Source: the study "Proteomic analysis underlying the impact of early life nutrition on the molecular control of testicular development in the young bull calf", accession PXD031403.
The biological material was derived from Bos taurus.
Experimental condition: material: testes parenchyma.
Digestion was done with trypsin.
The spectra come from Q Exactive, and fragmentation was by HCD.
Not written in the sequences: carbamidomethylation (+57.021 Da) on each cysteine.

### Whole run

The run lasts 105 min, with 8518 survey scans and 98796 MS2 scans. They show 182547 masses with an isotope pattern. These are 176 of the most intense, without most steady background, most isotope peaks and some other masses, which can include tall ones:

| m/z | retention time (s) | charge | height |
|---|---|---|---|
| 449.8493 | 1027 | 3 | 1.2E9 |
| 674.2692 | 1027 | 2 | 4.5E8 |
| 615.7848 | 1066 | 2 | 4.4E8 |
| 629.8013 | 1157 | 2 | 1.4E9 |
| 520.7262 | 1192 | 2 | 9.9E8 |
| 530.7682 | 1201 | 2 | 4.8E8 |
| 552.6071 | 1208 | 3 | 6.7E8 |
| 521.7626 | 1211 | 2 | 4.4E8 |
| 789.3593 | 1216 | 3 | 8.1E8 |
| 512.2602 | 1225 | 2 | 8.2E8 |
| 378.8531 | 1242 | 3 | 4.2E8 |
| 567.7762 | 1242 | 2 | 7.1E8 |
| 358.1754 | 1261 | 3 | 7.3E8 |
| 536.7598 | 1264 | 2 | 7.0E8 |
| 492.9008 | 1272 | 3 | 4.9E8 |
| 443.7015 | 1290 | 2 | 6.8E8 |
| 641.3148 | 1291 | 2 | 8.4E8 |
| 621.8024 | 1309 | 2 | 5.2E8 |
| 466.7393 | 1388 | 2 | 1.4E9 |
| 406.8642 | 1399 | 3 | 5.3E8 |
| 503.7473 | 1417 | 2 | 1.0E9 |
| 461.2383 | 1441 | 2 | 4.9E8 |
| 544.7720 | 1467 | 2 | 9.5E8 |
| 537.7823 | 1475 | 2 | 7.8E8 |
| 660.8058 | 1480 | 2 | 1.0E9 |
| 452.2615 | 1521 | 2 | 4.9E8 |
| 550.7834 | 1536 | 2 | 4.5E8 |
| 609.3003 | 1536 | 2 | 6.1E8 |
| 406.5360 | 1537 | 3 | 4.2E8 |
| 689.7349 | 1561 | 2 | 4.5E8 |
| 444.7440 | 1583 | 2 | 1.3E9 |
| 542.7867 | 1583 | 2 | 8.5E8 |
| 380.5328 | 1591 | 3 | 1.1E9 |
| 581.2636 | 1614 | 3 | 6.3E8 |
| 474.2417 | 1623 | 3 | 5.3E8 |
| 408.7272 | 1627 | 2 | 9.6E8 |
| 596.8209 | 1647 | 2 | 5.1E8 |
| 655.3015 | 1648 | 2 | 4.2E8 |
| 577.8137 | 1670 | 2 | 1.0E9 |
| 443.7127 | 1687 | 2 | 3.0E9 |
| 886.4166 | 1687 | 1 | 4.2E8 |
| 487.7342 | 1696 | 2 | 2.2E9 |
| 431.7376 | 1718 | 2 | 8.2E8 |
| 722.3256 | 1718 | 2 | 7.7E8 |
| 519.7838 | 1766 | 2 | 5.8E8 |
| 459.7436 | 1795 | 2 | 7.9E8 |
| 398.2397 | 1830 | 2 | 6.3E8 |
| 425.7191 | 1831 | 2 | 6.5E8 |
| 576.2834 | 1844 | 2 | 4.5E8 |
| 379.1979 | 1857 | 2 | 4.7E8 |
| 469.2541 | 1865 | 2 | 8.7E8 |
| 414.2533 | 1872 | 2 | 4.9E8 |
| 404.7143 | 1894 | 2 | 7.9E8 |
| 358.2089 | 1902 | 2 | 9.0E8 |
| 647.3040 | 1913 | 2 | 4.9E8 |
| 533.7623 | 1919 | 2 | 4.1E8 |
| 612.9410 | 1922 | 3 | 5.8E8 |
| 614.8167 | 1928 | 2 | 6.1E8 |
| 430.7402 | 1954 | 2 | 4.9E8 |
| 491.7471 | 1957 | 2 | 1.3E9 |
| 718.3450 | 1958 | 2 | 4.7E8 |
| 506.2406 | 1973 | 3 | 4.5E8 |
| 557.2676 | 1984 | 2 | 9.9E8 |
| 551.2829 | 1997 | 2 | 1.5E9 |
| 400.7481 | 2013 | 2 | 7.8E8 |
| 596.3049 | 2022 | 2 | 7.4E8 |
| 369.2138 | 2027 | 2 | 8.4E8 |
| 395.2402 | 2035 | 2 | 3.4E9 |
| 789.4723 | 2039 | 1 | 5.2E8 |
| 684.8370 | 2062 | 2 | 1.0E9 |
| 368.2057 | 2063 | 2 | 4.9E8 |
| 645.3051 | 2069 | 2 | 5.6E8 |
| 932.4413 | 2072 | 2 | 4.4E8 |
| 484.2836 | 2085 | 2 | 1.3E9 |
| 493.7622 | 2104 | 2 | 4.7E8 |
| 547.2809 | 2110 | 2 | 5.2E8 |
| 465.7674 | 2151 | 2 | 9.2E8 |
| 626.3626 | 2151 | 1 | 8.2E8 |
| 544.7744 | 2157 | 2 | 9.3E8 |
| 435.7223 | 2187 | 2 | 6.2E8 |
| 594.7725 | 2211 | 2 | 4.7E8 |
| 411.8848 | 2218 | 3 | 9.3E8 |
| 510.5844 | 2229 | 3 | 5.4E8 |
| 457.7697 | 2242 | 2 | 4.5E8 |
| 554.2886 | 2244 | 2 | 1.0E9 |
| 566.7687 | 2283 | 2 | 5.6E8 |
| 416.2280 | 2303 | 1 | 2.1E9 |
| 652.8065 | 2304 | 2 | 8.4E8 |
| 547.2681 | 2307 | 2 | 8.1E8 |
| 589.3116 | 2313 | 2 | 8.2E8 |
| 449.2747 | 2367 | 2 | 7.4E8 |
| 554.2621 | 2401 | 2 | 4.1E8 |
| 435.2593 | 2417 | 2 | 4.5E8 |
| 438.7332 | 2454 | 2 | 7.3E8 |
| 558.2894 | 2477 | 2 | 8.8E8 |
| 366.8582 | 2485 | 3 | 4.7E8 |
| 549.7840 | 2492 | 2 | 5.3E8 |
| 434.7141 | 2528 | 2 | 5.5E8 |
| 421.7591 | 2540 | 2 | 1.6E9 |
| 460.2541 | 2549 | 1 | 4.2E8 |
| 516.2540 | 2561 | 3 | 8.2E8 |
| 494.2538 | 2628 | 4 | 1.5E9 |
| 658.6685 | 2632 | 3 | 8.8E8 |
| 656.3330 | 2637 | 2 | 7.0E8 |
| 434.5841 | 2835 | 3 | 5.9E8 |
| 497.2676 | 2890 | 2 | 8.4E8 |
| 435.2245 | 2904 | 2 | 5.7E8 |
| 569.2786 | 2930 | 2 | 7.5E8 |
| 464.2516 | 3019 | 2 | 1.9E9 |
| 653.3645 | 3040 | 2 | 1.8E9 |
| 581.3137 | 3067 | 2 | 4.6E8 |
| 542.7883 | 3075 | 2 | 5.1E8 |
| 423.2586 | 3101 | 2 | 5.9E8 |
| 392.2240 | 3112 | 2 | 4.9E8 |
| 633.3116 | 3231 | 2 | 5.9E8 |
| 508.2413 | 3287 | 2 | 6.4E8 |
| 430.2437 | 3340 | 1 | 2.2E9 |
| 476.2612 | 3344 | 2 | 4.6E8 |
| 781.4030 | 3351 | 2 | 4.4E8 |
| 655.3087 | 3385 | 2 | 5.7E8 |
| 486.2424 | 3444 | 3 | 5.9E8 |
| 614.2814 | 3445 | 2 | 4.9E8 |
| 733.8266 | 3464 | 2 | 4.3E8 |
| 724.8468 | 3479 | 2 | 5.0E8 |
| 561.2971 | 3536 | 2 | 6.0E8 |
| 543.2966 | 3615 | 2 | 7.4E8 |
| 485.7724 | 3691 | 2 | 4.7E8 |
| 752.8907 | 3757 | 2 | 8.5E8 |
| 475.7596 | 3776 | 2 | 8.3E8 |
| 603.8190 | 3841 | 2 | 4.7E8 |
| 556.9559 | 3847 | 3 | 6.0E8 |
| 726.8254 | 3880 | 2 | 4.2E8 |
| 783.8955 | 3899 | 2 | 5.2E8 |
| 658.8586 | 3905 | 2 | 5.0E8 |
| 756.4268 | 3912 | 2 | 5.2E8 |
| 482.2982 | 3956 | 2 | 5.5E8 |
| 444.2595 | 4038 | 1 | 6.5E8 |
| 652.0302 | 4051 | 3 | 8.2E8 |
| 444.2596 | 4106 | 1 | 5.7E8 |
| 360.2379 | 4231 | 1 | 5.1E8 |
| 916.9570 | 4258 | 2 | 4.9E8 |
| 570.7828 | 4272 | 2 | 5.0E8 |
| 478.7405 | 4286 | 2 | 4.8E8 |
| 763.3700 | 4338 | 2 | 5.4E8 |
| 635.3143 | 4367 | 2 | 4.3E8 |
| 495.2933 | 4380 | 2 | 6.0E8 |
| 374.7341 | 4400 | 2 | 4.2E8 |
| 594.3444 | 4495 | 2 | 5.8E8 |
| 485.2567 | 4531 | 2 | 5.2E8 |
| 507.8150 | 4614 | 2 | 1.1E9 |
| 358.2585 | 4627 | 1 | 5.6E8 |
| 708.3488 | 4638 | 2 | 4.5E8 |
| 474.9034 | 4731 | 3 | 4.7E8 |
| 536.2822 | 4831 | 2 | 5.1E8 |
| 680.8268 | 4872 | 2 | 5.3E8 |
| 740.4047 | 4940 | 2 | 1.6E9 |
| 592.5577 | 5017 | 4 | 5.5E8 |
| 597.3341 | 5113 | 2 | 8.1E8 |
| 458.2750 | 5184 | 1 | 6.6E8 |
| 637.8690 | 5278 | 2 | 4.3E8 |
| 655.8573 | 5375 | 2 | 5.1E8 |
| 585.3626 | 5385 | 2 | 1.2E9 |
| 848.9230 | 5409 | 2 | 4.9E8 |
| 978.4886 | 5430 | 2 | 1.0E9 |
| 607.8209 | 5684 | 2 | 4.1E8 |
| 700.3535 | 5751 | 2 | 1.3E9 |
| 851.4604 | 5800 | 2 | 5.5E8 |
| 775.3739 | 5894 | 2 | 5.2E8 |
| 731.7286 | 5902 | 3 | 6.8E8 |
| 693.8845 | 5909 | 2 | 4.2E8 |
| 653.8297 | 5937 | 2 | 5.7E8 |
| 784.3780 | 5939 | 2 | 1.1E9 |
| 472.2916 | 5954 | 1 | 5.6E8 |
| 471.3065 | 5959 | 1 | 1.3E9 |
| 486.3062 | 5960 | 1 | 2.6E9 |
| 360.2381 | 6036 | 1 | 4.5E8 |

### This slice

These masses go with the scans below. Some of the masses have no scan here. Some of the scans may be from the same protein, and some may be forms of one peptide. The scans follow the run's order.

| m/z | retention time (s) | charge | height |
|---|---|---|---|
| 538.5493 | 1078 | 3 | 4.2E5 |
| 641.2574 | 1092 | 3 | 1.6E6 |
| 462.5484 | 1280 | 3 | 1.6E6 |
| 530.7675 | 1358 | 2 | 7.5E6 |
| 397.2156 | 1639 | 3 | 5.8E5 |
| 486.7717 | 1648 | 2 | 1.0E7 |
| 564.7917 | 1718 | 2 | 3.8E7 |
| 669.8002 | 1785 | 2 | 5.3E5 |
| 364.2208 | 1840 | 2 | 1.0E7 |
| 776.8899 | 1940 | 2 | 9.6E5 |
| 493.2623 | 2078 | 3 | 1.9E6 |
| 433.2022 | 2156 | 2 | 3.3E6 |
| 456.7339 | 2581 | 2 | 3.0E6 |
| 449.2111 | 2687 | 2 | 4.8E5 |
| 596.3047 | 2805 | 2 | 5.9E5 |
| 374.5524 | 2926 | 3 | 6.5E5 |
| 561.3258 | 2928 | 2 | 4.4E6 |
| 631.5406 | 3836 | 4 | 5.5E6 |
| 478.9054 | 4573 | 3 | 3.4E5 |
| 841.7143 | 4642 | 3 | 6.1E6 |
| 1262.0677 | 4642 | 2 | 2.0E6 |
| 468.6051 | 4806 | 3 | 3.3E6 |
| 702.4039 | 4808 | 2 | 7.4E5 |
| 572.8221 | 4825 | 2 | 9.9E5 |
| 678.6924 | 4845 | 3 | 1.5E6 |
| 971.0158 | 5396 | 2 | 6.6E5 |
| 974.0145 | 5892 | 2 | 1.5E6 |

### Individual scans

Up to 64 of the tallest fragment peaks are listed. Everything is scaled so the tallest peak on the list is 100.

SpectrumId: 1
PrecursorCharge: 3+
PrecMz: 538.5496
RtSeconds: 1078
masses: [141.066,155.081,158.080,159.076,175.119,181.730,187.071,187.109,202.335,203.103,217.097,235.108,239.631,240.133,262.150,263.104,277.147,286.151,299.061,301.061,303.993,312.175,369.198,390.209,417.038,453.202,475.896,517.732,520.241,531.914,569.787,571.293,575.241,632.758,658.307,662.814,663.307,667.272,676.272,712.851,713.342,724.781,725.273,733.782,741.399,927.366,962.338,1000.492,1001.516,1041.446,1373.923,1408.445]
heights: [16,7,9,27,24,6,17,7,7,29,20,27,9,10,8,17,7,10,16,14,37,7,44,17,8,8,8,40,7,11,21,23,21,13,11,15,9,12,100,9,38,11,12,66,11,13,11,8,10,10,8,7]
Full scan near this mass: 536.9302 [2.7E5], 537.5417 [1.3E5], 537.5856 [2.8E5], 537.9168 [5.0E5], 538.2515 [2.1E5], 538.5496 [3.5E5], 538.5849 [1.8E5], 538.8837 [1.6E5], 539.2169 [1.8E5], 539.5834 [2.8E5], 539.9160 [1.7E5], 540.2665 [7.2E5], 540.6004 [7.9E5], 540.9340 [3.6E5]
Putative peptide: FDSDDERDEN(deam)GASR
P(correct): 0.95
Competing matches: none
Fragment annotation:
- 175.12: y1
- 262.15: y2
- 390.21: y4
- 453.20: y8++
- 517.73: y9++
- 575.24: y10++
- 632.76: y11++
- 676.27: y12++
- 733.78: y13++
- 263.10: b2
- 667.27: y12-H2O++
- 724.78: y13-H2O++
- 725.27: y13-NH3++
- 962.34: b8-H2O
- 235.11: a2
- 141.07: AS-H2O internal
- 159.08: AS internal
- 286.15: ER internal

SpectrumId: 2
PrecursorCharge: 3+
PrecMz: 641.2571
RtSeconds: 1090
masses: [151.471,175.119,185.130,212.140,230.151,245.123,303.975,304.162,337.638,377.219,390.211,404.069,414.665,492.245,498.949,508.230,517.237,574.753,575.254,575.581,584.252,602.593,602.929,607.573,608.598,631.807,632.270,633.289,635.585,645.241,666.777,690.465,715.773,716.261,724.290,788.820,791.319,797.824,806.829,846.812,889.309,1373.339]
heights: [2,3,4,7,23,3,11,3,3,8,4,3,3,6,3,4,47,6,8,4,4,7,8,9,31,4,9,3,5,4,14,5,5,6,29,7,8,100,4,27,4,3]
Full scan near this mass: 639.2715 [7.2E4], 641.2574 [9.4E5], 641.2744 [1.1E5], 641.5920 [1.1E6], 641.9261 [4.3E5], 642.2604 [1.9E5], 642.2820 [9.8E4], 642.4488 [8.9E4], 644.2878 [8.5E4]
Putative peptide: TKFDS(ph)DDERDENGASR
P(correct): 0.99
Competing matches: none
Fragment annotation:
- 175.12: y1
- 390.21: y4
- 633.29: y6
- 517.24: y9++
- 574.75: y10++
- 632.27: y11++
- 715.77: y12++
- 846.81: y14++
- 607.57: y15+++
- 230.15: b2
- 377.22: b3
- 492.25: b4
- 889.31: b7
- 645.24: b10++
- 245.12: y2-NH3
- 508.23: y9-H2O++
- 666.78: y12-H3PO4++
- 724.29: y13-H3PO4++
- 797.82: y14-H3PO4++
- 212.14: b2-H2O
- 791.32: b7-H3PO4
- 608.60: prec-H3PO4+++
- 635.59: prec-NH3+++
- 575.25: y10++ iso1

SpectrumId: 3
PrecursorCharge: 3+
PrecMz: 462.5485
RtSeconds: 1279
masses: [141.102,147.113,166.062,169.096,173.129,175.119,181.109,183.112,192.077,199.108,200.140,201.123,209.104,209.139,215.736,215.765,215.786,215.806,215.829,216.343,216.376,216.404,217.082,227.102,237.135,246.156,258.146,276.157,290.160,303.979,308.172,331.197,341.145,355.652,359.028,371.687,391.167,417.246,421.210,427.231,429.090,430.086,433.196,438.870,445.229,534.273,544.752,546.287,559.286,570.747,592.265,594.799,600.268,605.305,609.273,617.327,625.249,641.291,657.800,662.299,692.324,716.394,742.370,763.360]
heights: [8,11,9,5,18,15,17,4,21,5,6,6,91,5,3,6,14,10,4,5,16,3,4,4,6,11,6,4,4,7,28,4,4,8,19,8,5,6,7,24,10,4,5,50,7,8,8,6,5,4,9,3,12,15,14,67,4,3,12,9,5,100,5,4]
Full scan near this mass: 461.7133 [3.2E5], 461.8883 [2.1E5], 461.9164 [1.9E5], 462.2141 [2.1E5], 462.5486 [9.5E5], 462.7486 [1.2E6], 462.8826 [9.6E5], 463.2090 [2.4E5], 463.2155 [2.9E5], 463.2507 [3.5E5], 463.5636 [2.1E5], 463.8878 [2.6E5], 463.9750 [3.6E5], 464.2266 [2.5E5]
Putative peptide: APENTMHAMQQK
P(correct): 0.90
Competing matches: none
Fragment annotation:
- 147.11: y1
- 534.27: y4
- 605.31: y5
- 742.37: y6
- 371.69: y6++
- 544.75: y9++
- 609.27: y10++
- 657.80: y11++
- 438.87: y11+++
- 169.10: b2
- 391.17: b7++
- 258.15: y2-NH3
- 600.27: y10-H2O++
- 141.10: a2
Another precursor seems to contribute: AHVAELER [z=2] - y1 175.12, b2 209.10, b3 308.17, y3 417.25, y4 546.29, y5 617.33, y6 716.39

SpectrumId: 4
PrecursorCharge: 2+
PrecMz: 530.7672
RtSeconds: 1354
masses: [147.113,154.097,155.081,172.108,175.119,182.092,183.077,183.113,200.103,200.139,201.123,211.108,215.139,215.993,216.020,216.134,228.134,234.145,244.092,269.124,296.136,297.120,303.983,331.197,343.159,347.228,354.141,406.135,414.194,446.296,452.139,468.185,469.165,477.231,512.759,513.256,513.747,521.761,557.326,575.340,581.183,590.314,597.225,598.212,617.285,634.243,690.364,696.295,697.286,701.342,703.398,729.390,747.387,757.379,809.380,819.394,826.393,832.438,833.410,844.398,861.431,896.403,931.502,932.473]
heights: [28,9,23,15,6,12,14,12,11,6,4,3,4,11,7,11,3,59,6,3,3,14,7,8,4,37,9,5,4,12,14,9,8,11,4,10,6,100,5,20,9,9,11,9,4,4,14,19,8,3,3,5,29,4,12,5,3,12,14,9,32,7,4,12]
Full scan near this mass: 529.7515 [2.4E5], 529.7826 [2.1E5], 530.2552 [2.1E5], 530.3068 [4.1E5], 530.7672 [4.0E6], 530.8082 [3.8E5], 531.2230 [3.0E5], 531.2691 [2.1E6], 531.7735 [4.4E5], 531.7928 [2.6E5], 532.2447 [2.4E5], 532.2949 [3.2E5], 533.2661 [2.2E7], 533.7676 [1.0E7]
Putative peptide: QANGDEVLSK
P(correct): 0.99
Competing matches: none
Fragment annotation:
- 147.11: y1
- 234.15: y2
- 347.23: y3
- 446.30: y4
- 575.34: y5
- 690.36: y6
- 747.39: y7
- 861.43: y8
- 932.47: y9
- 200.10: b2
- 216.13: y2-H2O
- 557.33: y5-H2O
- 844.40: y8-NH3
- 182.09: b2-H2O
- 183.08: b2-NH3
- 296.14: b3-H2O
- 297.12: b3-NH3
- 354.14: b4-NH3
- 468.19: b5-H2O
- 469.17: b5-NH3
- 597.23: b6-H2O
- 598.21: b6-NH3
- 696.30: b7-H2O
- 809.38: b8-H2O
- 896.40: b9-H2O
- 172.11: a2
- 521.76: prec-H2O++
- 183.11: LS-H2O internal
- 201.12: LS internal

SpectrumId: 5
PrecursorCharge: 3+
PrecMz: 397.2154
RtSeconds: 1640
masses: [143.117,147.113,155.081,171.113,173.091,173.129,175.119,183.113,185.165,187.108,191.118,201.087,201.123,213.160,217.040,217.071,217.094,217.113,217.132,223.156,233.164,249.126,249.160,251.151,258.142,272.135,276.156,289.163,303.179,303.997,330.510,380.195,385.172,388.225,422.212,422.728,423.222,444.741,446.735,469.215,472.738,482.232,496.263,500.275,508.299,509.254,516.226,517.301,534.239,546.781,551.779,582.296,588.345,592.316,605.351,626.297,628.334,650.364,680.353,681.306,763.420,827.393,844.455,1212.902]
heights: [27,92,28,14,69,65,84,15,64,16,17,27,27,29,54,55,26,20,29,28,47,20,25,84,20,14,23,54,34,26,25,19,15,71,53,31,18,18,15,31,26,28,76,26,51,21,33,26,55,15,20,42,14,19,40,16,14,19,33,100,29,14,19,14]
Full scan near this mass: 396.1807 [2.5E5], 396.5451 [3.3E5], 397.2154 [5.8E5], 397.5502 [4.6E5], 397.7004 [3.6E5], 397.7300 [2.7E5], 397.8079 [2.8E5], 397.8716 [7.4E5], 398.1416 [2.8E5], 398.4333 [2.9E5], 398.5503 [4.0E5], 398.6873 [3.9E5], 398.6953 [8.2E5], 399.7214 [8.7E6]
Putative peptide: LSPESAPPVHR
P(correct): 0.99
Competing matches: none
Fragment annotation:
- 175.12: y1
- 508.30: y4
- 605.35: y5
- 303.18: y5++
- 763.42: y7
- 446.74: y8++
- 330.51: y9+++
- 201.12: b2
- 183.11: b2-H2O
- 173.13: a2

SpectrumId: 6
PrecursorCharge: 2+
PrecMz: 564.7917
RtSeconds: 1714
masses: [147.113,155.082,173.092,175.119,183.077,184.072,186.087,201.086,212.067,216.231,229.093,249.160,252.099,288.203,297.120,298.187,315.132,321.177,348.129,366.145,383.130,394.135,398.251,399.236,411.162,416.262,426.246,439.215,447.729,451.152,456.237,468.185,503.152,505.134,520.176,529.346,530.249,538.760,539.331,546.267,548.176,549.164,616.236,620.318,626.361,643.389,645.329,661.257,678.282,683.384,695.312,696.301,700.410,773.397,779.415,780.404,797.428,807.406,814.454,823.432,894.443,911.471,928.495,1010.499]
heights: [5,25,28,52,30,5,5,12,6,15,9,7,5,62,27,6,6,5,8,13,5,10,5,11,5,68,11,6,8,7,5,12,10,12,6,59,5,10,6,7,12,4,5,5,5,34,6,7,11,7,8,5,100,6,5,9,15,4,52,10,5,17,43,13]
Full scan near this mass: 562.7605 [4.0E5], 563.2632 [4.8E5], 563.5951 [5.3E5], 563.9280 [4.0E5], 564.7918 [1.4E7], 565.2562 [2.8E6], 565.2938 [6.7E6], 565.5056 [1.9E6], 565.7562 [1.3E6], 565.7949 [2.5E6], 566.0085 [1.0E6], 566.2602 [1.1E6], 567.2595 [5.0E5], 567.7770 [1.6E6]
Putative peptide: EANNGNLQLR
P(correct): 0.99
Competing matches: none
Fragment annotation:
- 175.12: y1
- 288.20: y2
- 416.26: y3
- 529.35: y4
- 643.39: y5
- 700.41: y6
- 814.45: y7
- 928.50: y8
- 201.09: b2
- 315.13: b3
- 398.25: y3-H2O
- 399.24: y3-NH3
- 626.36: y5-NH3
- 683.38: y6-NH3
- 797.43: y7-NH3
- 911.47: y8-NH3
- 456.24: y8-NH3++
- 183.08: b2-H2O
- 297.12: b3-H2O
- 411.16: b4-H2O
- 468.19: b5-H2O
- 695.31: b7-H2O
- 696.30: b7-NH3
- 173.09: a2
- 186.09: AN internal
- 229.09: NN internal

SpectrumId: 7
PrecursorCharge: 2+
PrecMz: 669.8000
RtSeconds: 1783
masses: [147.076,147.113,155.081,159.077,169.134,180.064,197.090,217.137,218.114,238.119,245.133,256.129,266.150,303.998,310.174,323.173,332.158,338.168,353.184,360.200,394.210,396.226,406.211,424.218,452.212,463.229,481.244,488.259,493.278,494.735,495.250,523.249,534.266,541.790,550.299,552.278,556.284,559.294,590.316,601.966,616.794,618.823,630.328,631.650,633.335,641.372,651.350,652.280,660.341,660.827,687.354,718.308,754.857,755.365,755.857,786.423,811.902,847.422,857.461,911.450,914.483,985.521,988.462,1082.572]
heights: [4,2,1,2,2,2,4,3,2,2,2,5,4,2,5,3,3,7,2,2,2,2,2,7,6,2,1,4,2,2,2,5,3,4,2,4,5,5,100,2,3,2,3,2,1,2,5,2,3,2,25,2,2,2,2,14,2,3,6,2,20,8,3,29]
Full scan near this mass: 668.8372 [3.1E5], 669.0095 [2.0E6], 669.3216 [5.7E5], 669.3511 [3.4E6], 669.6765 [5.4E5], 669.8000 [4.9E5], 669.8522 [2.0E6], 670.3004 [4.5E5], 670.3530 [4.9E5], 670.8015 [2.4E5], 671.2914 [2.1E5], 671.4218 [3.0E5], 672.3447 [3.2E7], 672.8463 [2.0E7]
Putative peptide: none found

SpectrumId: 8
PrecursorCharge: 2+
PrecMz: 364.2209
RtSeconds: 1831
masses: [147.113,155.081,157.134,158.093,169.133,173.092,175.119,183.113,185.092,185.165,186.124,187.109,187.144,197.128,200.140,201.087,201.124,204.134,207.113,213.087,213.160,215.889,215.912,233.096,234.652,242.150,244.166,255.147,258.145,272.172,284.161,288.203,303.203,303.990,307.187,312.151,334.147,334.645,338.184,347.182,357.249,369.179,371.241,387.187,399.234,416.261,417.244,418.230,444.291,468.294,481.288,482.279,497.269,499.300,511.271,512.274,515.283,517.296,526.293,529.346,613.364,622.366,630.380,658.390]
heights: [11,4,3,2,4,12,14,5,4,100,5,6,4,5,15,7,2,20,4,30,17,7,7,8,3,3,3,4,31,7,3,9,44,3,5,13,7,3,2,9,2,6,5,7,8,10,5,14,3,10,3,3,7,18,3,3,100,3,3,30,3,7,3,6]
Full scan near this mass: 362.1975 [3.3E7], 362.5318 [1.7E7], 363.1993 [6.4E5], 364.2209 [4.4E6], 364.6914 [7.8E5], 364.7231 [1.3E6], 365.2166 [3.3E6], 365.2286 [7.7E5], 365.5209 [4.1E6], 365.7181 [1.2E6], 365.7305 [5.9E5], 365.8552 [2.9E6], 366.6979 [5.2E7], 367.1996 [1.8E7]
Putative peptide: VIPDVGK
P(correct): 0.98
Competing matches: none
Fragment annotation:
- 147.11: y1
- 204.13: y2
- 303.20: y3
- 418.23: y4
- 515.28: y5
- 258.15: y5++
- 213.16: b2
- 186.12: y2-H2O
- 187.11: y2-NH3
- 497.27: y5-H2O
- 185.17: a2
- 185.09: PD-CO internal
- 213.09: PD internal
- 369.18: PDVG internal

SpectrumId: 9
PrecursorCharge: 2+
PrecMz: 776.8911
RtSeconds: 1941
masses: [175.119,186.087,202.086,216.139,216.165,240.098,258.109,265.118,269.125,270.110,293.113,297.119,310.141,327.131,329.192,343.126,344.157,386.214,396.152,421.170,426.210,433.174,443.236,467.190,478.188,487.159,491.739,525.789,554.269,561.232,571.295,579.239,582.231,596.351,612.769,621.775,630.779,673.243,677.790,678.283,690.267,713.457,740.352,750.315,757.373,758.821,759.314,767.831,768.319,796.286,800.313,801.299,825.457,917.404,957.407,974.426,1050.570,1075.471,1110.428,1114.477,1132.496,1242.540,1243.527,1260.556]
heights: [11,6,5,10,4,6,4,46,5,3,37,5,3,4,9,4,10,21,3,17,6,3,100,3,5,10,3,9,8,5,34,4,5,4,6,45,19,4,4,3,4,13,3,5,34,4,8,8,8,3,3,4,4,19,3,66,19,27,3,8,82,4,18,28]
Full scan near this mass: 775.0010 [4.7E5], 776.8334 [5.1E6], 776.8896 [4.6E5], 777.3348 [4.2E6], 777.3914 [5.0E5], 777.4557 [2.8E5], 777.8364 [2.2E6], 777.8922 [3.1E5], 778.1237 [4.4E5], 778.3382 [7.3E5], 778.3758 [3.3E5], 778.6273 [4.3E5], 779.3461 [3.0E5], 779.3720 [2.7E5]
Putative peptide: EAGGSTPQGTAGPLPGR
P(correct): 0.90
Competing matches: none
Fragment annotation:
- 175.12: y1
- 329.19: y3
- 596.35: y6
- 825.46: y9
- 1050.57: y11
- 525.79: y11++
- 258.11: b3
- 240.10: b3-H2O
- 297.12: b4-H2O
- 768.32: b9-NH3
Another precursor seems to contribute: YEQGTGCWQGPNR [z=2] - b2 293.11, y3 386.21, b3 421.17, y4 443.24, y5 571.30, b5 579.24, y6 757.37, y7 917.40, y8 974.43, y9 1075.47, b9 1110.43, y10 1132.50, y11 1260.56

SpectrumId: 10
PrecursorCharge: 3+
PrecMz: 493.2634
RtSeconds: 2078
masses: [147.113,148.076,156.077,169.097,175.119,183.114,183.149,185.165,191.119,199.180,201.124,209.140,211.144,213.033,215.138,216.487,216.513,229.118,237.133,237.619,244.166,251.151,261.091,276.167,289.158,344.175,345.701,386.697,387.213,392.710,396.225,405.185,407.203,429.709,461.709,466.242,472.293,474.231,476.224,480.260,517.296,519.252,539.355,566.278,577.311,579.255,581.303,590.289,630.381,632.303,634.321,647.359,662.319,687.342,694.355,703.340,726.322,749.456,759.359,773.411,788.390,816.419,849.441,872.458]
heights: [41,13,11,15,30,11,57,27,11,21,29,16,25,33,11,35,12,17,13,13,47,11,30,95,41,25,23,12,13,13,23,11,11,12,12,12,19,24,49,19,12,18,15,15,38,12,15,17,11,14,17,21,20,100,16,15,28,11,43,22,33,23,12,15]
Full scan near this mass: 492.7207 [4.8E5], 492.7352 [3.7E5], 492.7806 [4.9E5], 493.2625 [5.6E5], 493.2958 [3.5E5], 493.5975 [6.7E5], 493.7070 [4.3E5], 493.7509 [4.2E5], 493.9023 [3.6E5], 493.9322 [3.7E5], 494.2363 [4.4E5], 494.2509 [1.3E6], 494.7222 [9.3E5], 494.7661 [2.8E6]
Putative peptide: PLASAHLTPAAGDTR
P(correct): 0.99
Competing matches: none
Fragment annotation:
- 175.12: y1
- 276.17: y2
- 519.25: y5
- 590.29: y6
- 687.34: y7
- 344.18: y7++
- 788.39: y8
- 634.32: y13++
- 211.14: b2
- 577.31: b6
- 289.16: b6++
- 345.70: b7++
- 396.23: b8++
- 183.15: a2

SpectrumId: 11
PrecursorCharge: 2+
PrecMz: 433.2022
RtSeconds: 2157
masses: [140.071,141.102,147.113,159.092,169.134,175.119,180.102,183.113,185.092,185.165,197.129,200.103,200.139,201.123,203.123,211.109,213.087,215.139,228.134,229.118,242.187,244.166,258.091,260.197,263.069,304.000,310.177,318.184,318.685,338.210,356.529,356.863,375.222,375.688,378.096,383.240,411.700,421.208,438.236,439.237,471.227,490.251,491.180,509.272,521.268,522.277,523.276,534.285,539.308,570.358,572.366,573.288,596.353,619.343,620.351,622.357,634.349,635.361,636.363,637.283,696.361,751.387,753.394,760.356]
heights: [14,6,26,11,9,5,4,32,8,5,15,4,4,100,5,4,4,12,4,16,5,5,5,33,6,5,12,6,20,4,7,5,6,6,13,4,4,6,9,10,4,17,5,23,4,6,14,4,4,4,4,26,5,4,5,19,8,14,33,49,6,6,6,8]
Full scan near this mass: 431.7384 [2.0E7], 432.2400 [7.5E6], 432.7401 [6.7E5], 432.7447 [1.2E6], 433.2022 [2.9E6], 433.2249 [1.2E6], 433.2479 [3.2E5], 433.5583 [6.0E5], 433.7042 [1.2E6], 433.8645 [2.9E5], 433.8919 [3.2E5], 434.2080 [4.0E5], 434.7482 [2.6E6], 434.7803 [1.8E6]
Putative peptide: DLM(ox)DDLK
P(correct): 0.99
Competing matches: none
Fragment annotation:
- 147.11: y1
- 260.20: y2
- 375.22: y3
- 490.25: y4
- 637.28: y5
- 375.69: y6++
- 229.12: b2
- 491.18: b4
- 242.19: y2-H2O
- 573.29: y5-CH4SO
- 211.11: b2-H2O
- 201.12: a2
- 378.10: M(ox)DD internal

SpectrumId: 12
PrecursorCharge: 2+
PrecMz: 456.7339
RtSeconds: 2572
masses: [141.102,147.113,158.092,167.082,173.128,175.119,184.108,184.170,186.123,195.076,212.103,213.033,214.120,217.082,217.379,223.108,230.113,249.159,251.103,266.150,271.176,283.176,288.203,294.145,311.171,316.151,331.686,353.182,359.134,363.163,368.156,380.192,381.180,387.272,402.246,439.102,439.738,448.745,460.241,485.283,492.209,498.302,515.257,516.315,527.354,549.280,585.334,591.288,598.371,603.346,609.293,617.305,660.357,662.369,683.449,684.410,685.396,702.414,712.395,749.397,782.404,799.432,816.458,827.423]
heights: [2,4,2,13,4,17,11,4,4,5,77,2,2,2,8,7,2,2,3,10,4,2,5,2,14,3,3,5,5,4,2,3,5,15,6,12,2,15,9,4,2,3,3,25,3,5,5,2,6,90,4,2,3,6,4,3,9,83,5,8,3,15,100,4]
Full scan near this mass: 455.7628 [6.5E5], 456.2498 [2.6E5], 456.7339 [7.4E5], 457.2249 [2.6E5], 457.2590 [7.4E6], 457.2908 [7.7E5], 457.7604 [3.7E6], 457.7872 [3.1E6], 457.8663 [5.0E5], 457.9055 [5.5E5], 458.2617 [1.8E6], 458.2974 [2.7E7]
Putative peptide: YSLM(ox)LNR
P(correct): 0.75
Competing matches: YSLM(ox)INR [0.15]
Leucine and isoleucine cannot be told apart here.
Fragment annotation (first sequence):
- 175.12: y1
- 402.25: y3
- 549.28: y4
- 662.37: y5
- 331.69: y5++
- 749.40: y6
- 251.10: b2
- 158.09: y1-NH3
- 485.28: y4-CH4SO
- 598.37: y5-CH4SO
- 685.40: y6-CH4SO
- 223.11: a2

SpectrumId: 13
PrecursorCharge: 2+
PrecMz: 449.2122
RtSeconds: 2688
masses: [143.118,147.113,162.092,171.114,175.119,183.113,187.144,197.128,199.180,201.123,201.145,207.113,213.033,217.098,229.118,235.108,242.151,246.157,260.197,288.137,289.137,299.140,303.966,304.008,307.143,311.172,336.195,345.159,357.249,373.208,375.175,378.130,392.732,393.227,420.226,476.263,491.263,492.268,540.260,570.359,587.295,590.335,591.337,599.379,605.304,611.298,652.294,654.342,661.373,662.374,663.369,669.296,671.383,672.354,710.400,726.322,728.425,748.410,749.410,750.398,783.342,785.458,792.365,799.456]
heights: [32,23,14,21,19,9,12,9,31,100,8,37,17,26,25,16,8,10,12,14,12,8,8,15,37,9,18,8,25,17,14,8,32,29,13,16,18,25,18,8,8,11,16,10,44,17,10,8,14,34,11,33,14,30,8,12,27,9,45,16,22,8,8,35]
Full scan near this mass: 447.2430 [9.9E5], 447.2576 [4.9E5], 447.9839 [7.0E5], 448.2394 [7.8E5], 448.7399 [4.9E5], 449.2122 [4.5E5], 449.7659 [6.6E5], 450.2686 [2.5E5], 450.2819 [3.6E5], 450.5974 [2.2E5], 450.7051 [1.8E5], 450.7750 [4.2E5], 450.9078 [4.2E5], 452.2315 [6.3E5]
Putative peptide: DLEM(ox)FAR
P(correct): 0.98
Competing matches: none
Fragment annotation:
- 175.12: y1
- 246.16: y2
- 393.23: y3
- 540.26: y4
- 669.30: y5
- 229.12: b2
- 476.26: y4-CH4SO
- 605.30: y5-CH4SO
- 201.12: a2
Another precursor seems to contribute: FSAVALCK [z=2] - y1 147.11, b2 235.11, y2 307.14, y3 420.23, y4 491.26, y5 590.34, y6 661.37

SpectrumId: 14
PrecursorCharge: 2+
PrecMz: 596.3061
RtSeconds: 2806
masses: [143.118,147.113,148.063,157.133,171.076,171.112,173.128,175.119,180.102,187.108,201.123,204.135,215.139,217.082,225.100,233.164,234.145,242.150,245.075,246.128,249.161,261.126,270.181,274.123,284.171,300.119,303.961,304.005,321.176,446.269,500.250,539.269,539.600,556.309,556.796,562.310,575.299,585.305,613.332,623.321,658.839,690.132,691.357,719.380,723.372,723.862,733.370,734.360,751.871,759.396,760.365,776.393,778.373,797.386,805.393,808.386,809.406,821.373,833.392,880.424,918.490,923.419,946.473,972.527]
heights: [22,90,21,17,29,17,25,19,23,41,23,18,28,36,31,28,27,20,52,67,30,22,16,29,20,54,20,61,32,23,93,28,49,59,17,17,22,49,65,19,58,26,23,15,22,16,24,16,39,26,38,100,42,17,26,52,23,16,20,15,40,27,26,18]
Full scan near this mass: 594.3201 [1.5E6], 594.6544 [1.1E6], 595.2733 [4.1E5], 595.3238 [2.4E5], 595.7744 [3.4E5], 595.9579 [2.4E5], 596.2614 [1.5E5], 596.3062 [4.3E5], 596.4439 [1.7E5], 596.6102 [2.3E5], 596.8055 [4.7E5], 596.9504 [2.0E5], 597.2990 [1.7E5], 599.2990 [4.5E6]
Putative peptide: CLLNETINSK
P(correct): 0.99
Competing matches: none
Fragment annotation:
- 147.11: y1
- 234.15: y2
- 562.31: y5
- 691.36: y6
- 805.39: y7
- 918.49: y8
- 274.12: b2
- 246.13: a2

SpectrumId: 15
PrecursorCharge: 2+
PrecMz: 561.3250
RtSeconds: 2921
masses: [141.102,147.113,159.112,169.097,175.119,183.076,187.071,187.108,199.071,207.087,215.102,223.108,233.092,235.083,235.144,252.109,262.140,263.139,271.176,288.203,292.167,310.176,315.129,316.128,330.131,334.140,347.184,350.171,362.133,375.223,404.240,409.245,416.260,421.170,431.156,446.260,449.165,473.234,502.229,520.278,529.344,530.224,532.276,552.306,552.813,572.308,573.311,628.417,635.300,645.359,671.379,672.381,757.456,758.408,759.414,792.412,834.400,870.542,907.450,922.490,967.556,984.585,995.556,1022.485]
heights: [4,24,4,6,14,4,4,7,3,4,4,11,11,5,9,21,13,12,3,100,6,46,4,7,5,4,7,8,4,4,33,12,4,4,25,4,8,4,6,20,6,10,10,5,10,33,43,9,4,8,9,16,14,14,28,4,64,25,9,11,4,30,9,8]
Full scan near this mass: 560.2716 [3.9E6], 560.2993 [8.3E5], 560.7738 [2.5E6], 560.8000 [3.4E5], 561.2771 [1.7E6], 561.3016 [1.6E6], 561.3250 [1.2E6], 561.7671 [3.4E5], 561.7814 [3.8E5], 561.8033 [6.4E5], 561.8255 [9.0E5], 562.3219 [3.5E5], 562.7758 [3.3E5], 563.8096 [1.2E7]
Putative peptide: HNLEVLIQR
P(correct): 0.85
Competing matches: HNLEIVIQR [0.10]
More than one peptide fits the precursor and some of the fragments.
Fragment annotation (first sequence):
- 175.12: y1
- 416.26: y3
- 529.34: y4
- 628.42: y5
- 757.46: y6
- 870.54: y7
- 984.59: y8
- 252.11: b2
- 967.56: y8-NH3
- 235.08: b2-NH3
- 347.18: b3-H2O
- 552.81: prec-NH3++

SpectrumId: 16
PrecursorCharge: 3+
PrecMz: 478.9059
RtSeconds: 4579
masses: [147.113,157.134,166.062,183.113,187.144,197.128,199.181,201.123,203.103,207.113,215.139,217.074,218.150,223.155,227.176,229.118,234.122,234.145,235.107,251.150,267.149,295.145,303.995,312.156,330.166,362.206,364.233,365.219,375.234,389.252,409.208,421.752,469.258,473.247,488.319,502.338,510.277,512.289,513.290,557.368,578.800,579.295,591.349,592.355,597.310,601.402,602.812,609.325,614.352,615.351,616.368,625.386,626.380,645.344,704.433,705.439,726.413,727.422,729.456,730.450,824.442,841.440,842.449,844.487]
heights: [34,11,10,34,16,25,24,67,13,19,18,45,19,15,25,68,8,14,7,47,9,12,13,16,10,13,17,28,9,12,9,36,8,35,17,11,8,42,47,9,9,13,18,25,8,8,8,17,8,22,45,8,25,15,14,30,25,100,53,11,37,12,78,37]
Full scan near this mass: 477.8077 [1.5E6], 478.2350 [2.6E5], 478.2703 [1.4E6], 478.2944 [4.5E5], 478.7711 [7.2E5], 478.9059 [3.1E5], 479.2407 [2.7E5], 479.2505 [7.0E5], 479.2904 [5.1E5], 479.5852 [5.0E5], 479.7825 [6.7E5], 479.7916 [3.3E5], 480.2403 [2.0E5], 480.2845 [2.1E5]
Putative peptide: TEFFQHLIEDR
P(correct): 0.60
Competing matches: none
Fragment annotation:
- 645.34: y5
- 602.81: y9++
- 203.10: a2
Another precursor seems to contribute: LDTIFFAK [z=2] - y1 147.11, y2 218.15, b2 229.12, b3 330.17, y3 365.22, y4 512.29, y6 726.41, y7 841.44

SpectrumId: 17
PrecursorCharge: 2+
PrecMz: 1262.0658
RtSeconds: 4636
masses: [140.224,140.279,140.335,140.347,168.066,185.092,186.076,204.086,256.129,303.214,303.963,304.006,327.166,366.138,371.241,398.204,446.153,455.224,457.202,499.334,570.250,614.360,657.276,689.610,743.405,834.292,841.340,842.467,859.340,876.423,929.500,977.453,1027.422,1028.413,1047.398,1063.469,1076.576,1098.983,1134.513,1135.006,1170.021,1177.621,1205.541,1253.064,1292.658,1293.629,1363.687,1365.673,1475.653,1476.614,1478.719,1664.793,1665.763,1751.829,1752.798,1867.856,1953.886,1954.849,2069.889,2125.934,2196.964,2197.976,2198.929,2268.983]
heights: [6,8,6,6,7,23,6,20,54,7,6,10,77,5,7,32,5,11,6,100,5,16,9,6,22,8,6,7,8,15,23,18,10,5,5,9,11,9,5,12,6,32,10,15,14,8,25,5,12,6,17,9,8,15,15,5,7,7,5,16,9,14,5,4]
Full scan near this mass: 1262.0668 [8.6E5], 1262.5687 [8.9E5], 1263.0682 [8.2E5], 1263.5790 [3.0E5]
Putative peptide: (ac)-AAAAAGDSDSWDADTFSVEDPVRK
P(correct): 0.99
Competing matches: none
Fragment annotation:
- 303.21: y2
- 499.33: y4
- 614.36: y5
- 743.41: y6
- 842.47: y7
- 929.50: y8
- 1076.58: y9
- 1177.62: y10
- 1292.66: y11
- 1363.69: y12
- 1478.72: y13
- 1664.79: y14
- 1751.83: y15
- 876.42: y15++
- 1953.89: y17
- 977.45: y17++
- 2125.93: y19
- 1063.47: y19++
- 2196.96: y20
- 1098.98: y20++
- 1134.51: y21++
- 1170.02: y22++
- 1205.54: y23++
- 185.09: b2
- 256.13: b3
- 327.17: b4
- 398.20: b5
- 455.22: b6
- 570.25: b7
- 657.28: b8
- 859.34: b10
- 841.34: b10-H2O
- 1027.42: b11-H2O
- 1253.06: prec-H2O++
- 1135.01: y21++ iso1
- 2197.98: y20 iso1

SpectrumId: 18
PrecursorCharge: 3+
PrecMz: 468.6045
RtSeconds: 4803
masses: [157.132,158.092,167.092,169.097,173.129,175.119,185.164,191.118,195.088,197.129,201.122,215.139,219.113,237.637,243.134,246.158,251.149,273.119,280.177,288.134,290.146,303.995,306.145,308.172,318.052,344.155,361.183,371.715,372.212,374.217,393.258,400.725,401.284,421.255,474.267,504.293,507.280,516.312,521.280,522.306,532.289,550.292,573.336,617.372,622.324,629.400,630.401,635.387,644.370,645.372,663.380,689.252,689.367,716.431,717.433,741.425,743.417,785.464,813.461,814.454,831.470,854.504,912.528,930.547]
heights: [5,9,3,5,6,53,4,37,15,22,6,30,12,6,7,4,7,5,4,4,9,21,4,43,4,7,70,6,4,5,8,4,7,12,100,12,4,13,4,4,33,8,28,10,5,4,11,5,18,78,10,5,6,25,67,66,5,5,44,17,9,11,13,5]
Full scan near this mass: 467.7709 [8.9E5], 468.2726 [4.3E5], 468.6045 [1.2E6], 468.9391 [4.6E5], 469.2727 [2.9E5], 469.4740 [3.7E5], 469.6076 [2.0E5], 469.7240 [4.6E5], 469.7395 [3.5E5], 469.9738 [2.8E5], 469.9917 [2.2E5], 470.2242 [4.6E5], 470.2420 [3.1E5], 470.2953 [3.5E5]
Putative peptide: ELLGHLPAVLADR
P(correct): 0.99
Competing matches: none
Fragment annotation:
- 175.12: y1
- 290.15: y2
- 361.18: y3
- 474.27: y4
- 237.64: y4++
- 573.34: y5
- 644.37: y6
- 741.43: y7
- 854.50: y8
- 243.13: b2
- 550.29: b5
- 663.38: b6
- 831.47: b8
- 930.55: b9
- 158.09: y1-NH3
- 273.12: y2-NH3
- 344.16: y3-NH3
- 532.29: b5-H2O
- 645.37: b6-H2O
- 371.72: b7-H2O++
- 813.46: b8-H2O
- 912.53: b9-H2O
- 215.14: a2
- 522.31: a5
- 635.39: a6
- 167.09: GH-CO internal
- 169.10: PA internal
- 195.09: GH internal
- 251.15: HL internal
- 308.17: LGH internal
- 421.26: LLGH internal
Another precursor seems to contribute: AFSIDIIR [z=2] - b2 219.11, b3 306.15, y3 401.28, y4 516.31, y5 629.40, y6 716.43

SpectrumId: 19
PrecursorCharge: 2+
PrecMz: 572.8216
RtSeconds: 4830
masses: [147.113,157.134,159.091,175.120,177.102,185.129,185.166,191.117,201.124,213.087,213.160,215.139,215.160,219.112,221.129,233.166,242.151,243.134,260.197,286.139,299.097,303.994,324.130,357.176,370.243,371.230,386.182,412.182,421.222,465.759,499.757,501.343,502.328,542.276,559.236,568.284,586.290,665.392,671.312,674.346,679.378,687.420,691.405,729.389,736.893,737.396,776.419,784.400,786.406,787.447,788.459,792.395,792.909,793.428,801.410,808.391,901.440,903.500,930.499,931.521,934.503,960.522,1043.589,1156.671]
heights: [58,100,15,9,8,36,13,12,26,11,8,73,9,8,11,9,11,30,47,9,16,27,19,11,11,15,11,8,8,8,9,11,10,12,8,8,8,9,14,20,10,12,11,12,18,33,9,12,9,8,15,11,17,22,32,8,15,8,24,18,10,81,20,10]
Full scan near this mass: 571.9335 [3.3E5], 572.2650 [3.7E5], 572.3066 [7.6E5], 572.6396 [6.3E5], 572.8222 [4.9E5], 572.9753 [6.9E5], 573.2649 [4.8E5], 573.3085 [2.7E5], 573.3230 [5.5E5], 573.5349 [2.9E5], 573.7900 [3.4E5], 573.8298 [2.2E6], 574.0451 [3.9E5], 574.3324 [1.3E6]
Putative peptide: ALGDTWLQIK
P(correct): 0.99
Competing matches: none
Fragment annotation:
- 147.11: y1
- 260.20: y2
- 501.34: y4
- 687.42: y5
- 788.46: y6
- 903.50: y7
- 960.52: y8
- 185.13: b2
- 242.15: b3
- 357.18: b4
- 370.24: y3-H2O
- 371.23: y3-NH3
- 157.13: a2
- 286.14: LGD internal
- 159.09: imm(W)
Another precursor seems to contribute: IEDNSLLHQYLEIK [z=3] - b2 243.13, y4 502.33, b5 559.24, y5 665.39, y7 930.50, y8 1043.59, y9 1156.67

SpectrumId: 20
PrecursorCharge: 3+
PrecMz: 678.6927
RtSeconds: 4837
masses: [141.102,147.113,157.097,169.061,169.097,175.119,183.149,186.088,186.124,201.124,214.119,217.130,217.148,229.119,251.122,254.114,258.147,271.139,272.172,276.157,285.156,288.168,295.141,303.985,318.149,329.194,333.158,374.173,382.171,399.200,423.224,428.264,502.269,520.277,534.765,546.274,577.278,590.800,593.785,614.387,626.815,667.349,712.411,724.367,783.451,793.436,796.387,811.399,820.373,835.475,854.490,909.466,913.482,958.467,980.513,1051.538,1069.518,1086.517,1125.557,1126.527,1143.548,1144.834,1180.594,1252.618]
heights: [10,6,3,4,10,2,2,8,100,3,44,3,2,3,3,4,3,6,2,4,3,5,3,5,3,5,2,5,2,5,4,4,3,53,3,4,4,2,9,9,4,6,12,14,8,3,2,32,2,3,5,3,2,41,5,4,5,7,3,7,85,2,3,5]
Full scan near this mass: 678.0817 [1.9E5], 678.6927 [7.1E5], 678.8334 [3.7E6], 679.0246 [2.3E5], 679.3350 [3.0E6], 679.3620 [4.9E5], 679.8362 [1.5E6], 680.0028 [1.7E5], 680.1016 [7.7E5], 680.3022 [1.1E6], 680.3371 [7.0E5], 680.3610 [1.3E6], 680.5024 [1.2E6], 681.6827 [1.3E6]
Putative peptide: DTVITHELAAEAAGNLVGPR
P(correct): 0.90
Competing matches: none
Fragment annotation:
- 175.12: y1
- 272.17: y2
- 329.19: y3
- 428.26: y4
- 712.41: y7
- 783.45: y8
- 854.49: y9
- 667.35: b6
- 796.39: b7
- 909.47: b8
- 980.51: b9
- 1051.54: b10
- 1180.59: b11
- 590.80: b11++
Another precursor seems to contribute: NVGQFSGFPFEK [z=2] - y1 147.11, b2 214.12, b3 271.14, y2 276.16, b4 399.20, y3 423.22, y4 520.28, y6 724.37, y7 811.40, y8 958.47, y10 1143.55

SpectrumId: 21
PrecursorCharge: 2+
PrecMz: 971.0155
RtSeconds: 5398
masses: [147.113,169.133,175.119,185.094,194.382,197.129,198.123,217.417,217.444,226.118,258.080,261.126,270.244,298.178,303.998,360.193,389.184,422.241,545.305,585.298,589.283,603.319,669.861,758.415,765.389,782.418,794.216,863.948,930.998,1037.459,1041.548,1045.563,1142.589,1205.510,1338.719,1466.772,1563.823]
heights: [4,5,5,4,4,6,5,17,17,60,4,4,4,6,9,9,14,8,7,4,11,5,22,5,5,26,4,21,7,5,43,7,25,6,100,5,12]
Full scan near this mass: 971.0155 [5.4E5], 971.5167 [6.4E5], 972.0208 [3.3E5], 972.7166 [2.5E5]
Putative peptide: LTYPQPVTPWNVQELR
P(correct): 0.99
Competing matches: none
Fragment annotation:
- 175.12: y1
- 545.31: y4
- 758.42: y6
- 1041.55: y8
- 1142.59: y9
- 1338.72: y11
- 669.86: y11++
- 1466.77: y12
- 1563.82: y13
- 782.42: y13++
- 863.95: y14++
- 603.32: b5
- 197.13: b2-H2O
- 360.19: b3-H2O
- 585.30: b5-H2O
- 198.12: PQ-CO internal
- 226.12: PQ internal
- 298.18: PVT internal
- 389.18: YPQ internal
- 422.24: PQPV internal

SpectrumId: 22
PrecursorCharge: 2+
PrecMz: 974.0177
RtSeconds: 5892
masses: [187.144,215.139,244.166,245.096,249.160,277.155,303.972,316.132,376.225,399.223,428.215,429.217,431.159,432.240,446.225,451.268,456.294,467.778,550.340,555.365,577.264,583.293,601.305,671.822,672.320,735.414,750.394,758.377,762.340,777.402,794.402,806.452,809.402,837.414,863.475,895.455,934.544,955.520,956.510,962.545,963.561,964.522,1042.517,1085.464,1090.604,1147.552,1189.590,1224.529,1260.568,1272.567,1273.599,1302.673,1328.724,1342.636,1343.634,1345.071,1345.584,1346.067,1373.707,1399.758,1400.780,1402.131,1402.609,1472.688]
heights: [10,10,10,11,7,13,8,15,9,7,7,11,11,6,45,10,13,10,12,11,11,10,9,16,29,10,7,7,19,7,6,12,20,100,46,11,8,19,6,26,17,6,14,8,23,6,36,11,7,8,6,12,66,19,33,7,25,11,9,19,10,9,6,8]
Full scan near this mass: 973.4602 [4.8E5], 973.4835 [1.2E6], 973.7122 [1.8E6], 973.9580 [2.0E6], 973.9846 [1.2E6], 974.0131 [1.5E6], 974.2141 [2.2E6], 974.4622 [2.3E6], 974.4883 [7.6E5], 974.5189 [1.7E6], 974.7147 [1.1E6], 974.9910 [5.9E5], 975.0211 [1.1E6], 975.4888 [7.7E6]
Putative peptide: TLTTMAPYLGIDDVPLAR
P(correct): 0.90
Competing matches: none
Fragment annotation:
- 456.29: y4
- 555.37: y5
- 955.52: y9
- 1328.72: y12
- 1399.76: y13
- 215.14: b2
- 399.22: b4-H2O
- 601.31: b6-H2O
- 187.14: a2

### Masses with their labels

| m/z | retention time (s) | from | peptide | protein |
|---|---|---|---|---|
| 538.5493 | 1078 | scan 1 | FDSDDERDEN(deam)GASR | SSB |
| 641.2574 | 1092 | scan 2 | TKFDS(ph)DDERDENGASR | SSB |
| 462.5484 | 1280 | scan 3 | APENTMHAMQQK | ACTN1 |
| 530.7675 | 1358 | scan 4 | QANGDEVLSK | STAR |
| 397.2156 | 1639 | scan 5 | LSPESAPPVHR | SNIP1 |
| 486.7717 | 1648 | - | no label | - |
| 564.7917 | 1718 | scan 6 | EANNGNLQLR | SSB |
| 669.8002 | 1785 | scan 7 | no label | - |
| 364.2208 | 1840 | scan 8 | VIPDVGK | STAR |
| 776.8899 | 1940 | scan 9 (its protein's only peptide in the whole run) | EAGGSTPQGTAGPLPGR | UPF0688 protein C1orf174 homolog (Q32PF7) (rests on one peptide) |
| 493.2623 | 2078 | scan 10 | PLASAHLTPAAGDTR | GBF1 |
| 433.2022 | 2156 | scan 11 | DLM(ox)DDLK | ANXA4 |
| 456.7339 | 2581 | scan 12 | YSLM(ox)LNR (I or L uncertain) | NADH dehydrogenase [ubiquinone] 1 alpha subcomplex subunit 3 (A0AAF6YRD4) |
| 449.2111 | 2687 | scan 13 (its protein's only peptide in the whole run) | DLEM(ox)FAR | CENPS (rests on one peptide) |
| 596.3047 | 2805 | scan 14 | CLLNETINSK | POLR1A |
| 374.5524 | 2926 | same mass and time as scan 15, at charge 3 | HNLEVLIQR | a variant or close relative of MHC LA DQA alpha-5 |
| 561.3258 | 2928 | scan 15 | HNLEVLIQR | a variant or close relative of MHC LA DQA alpha-5 |
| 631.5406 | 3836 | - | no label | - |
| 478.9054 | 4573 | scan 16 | TEFFQHLIEDR (uncertain) | SEC24B, if the peptide is right |
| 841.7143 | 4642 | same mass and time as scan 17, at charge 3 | (ac)-AAAAAGDSDSWDADTFSVEDPVRK | EIF3J |
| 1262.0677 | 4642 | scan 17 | (ac)-AAAAAGDSDSWDADTFSVEDPVRK | EIF3J |
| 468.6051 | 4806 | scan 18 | ELLGHLPAVLADR | TBCD |
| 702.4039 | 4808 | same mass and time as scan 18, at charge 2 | ELLGHLPAVLADR | TBCD |
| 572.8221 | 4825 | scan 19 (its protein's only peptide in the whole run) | ALGDTWLQIK | VGLL4 (rests on one peptide) |
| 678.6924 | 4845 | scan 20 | DTVITHELAAEAAGNLVGPR | a variant or close relative of STAR |
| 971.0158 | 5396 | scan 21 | LTYPQPVTPWNVQELR | POLR1A |
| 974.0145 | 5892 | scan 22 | TLTTMAPYLGIDDVPLAR | IPO4 |

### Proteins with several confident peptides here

- Scans 1, 2 and 6: 3 peptides of Lupus La protein homolog (SSB, P10881). These scans cover residues 288-297 and 362-377 of its 404 residues.
- Scans 4, 8 and 20: 3 peptides of Steroidogenic acute regulatory protein, mitochondrial (STAR, Q28918) or of its close relatives.
- Scans 14 and 21: 2 peptides of DNA-directed RNA polymerase subunit (POLR1A, E1BIX2). These scans cover residues 466-481 and 1559-1568 of its 1717 residues.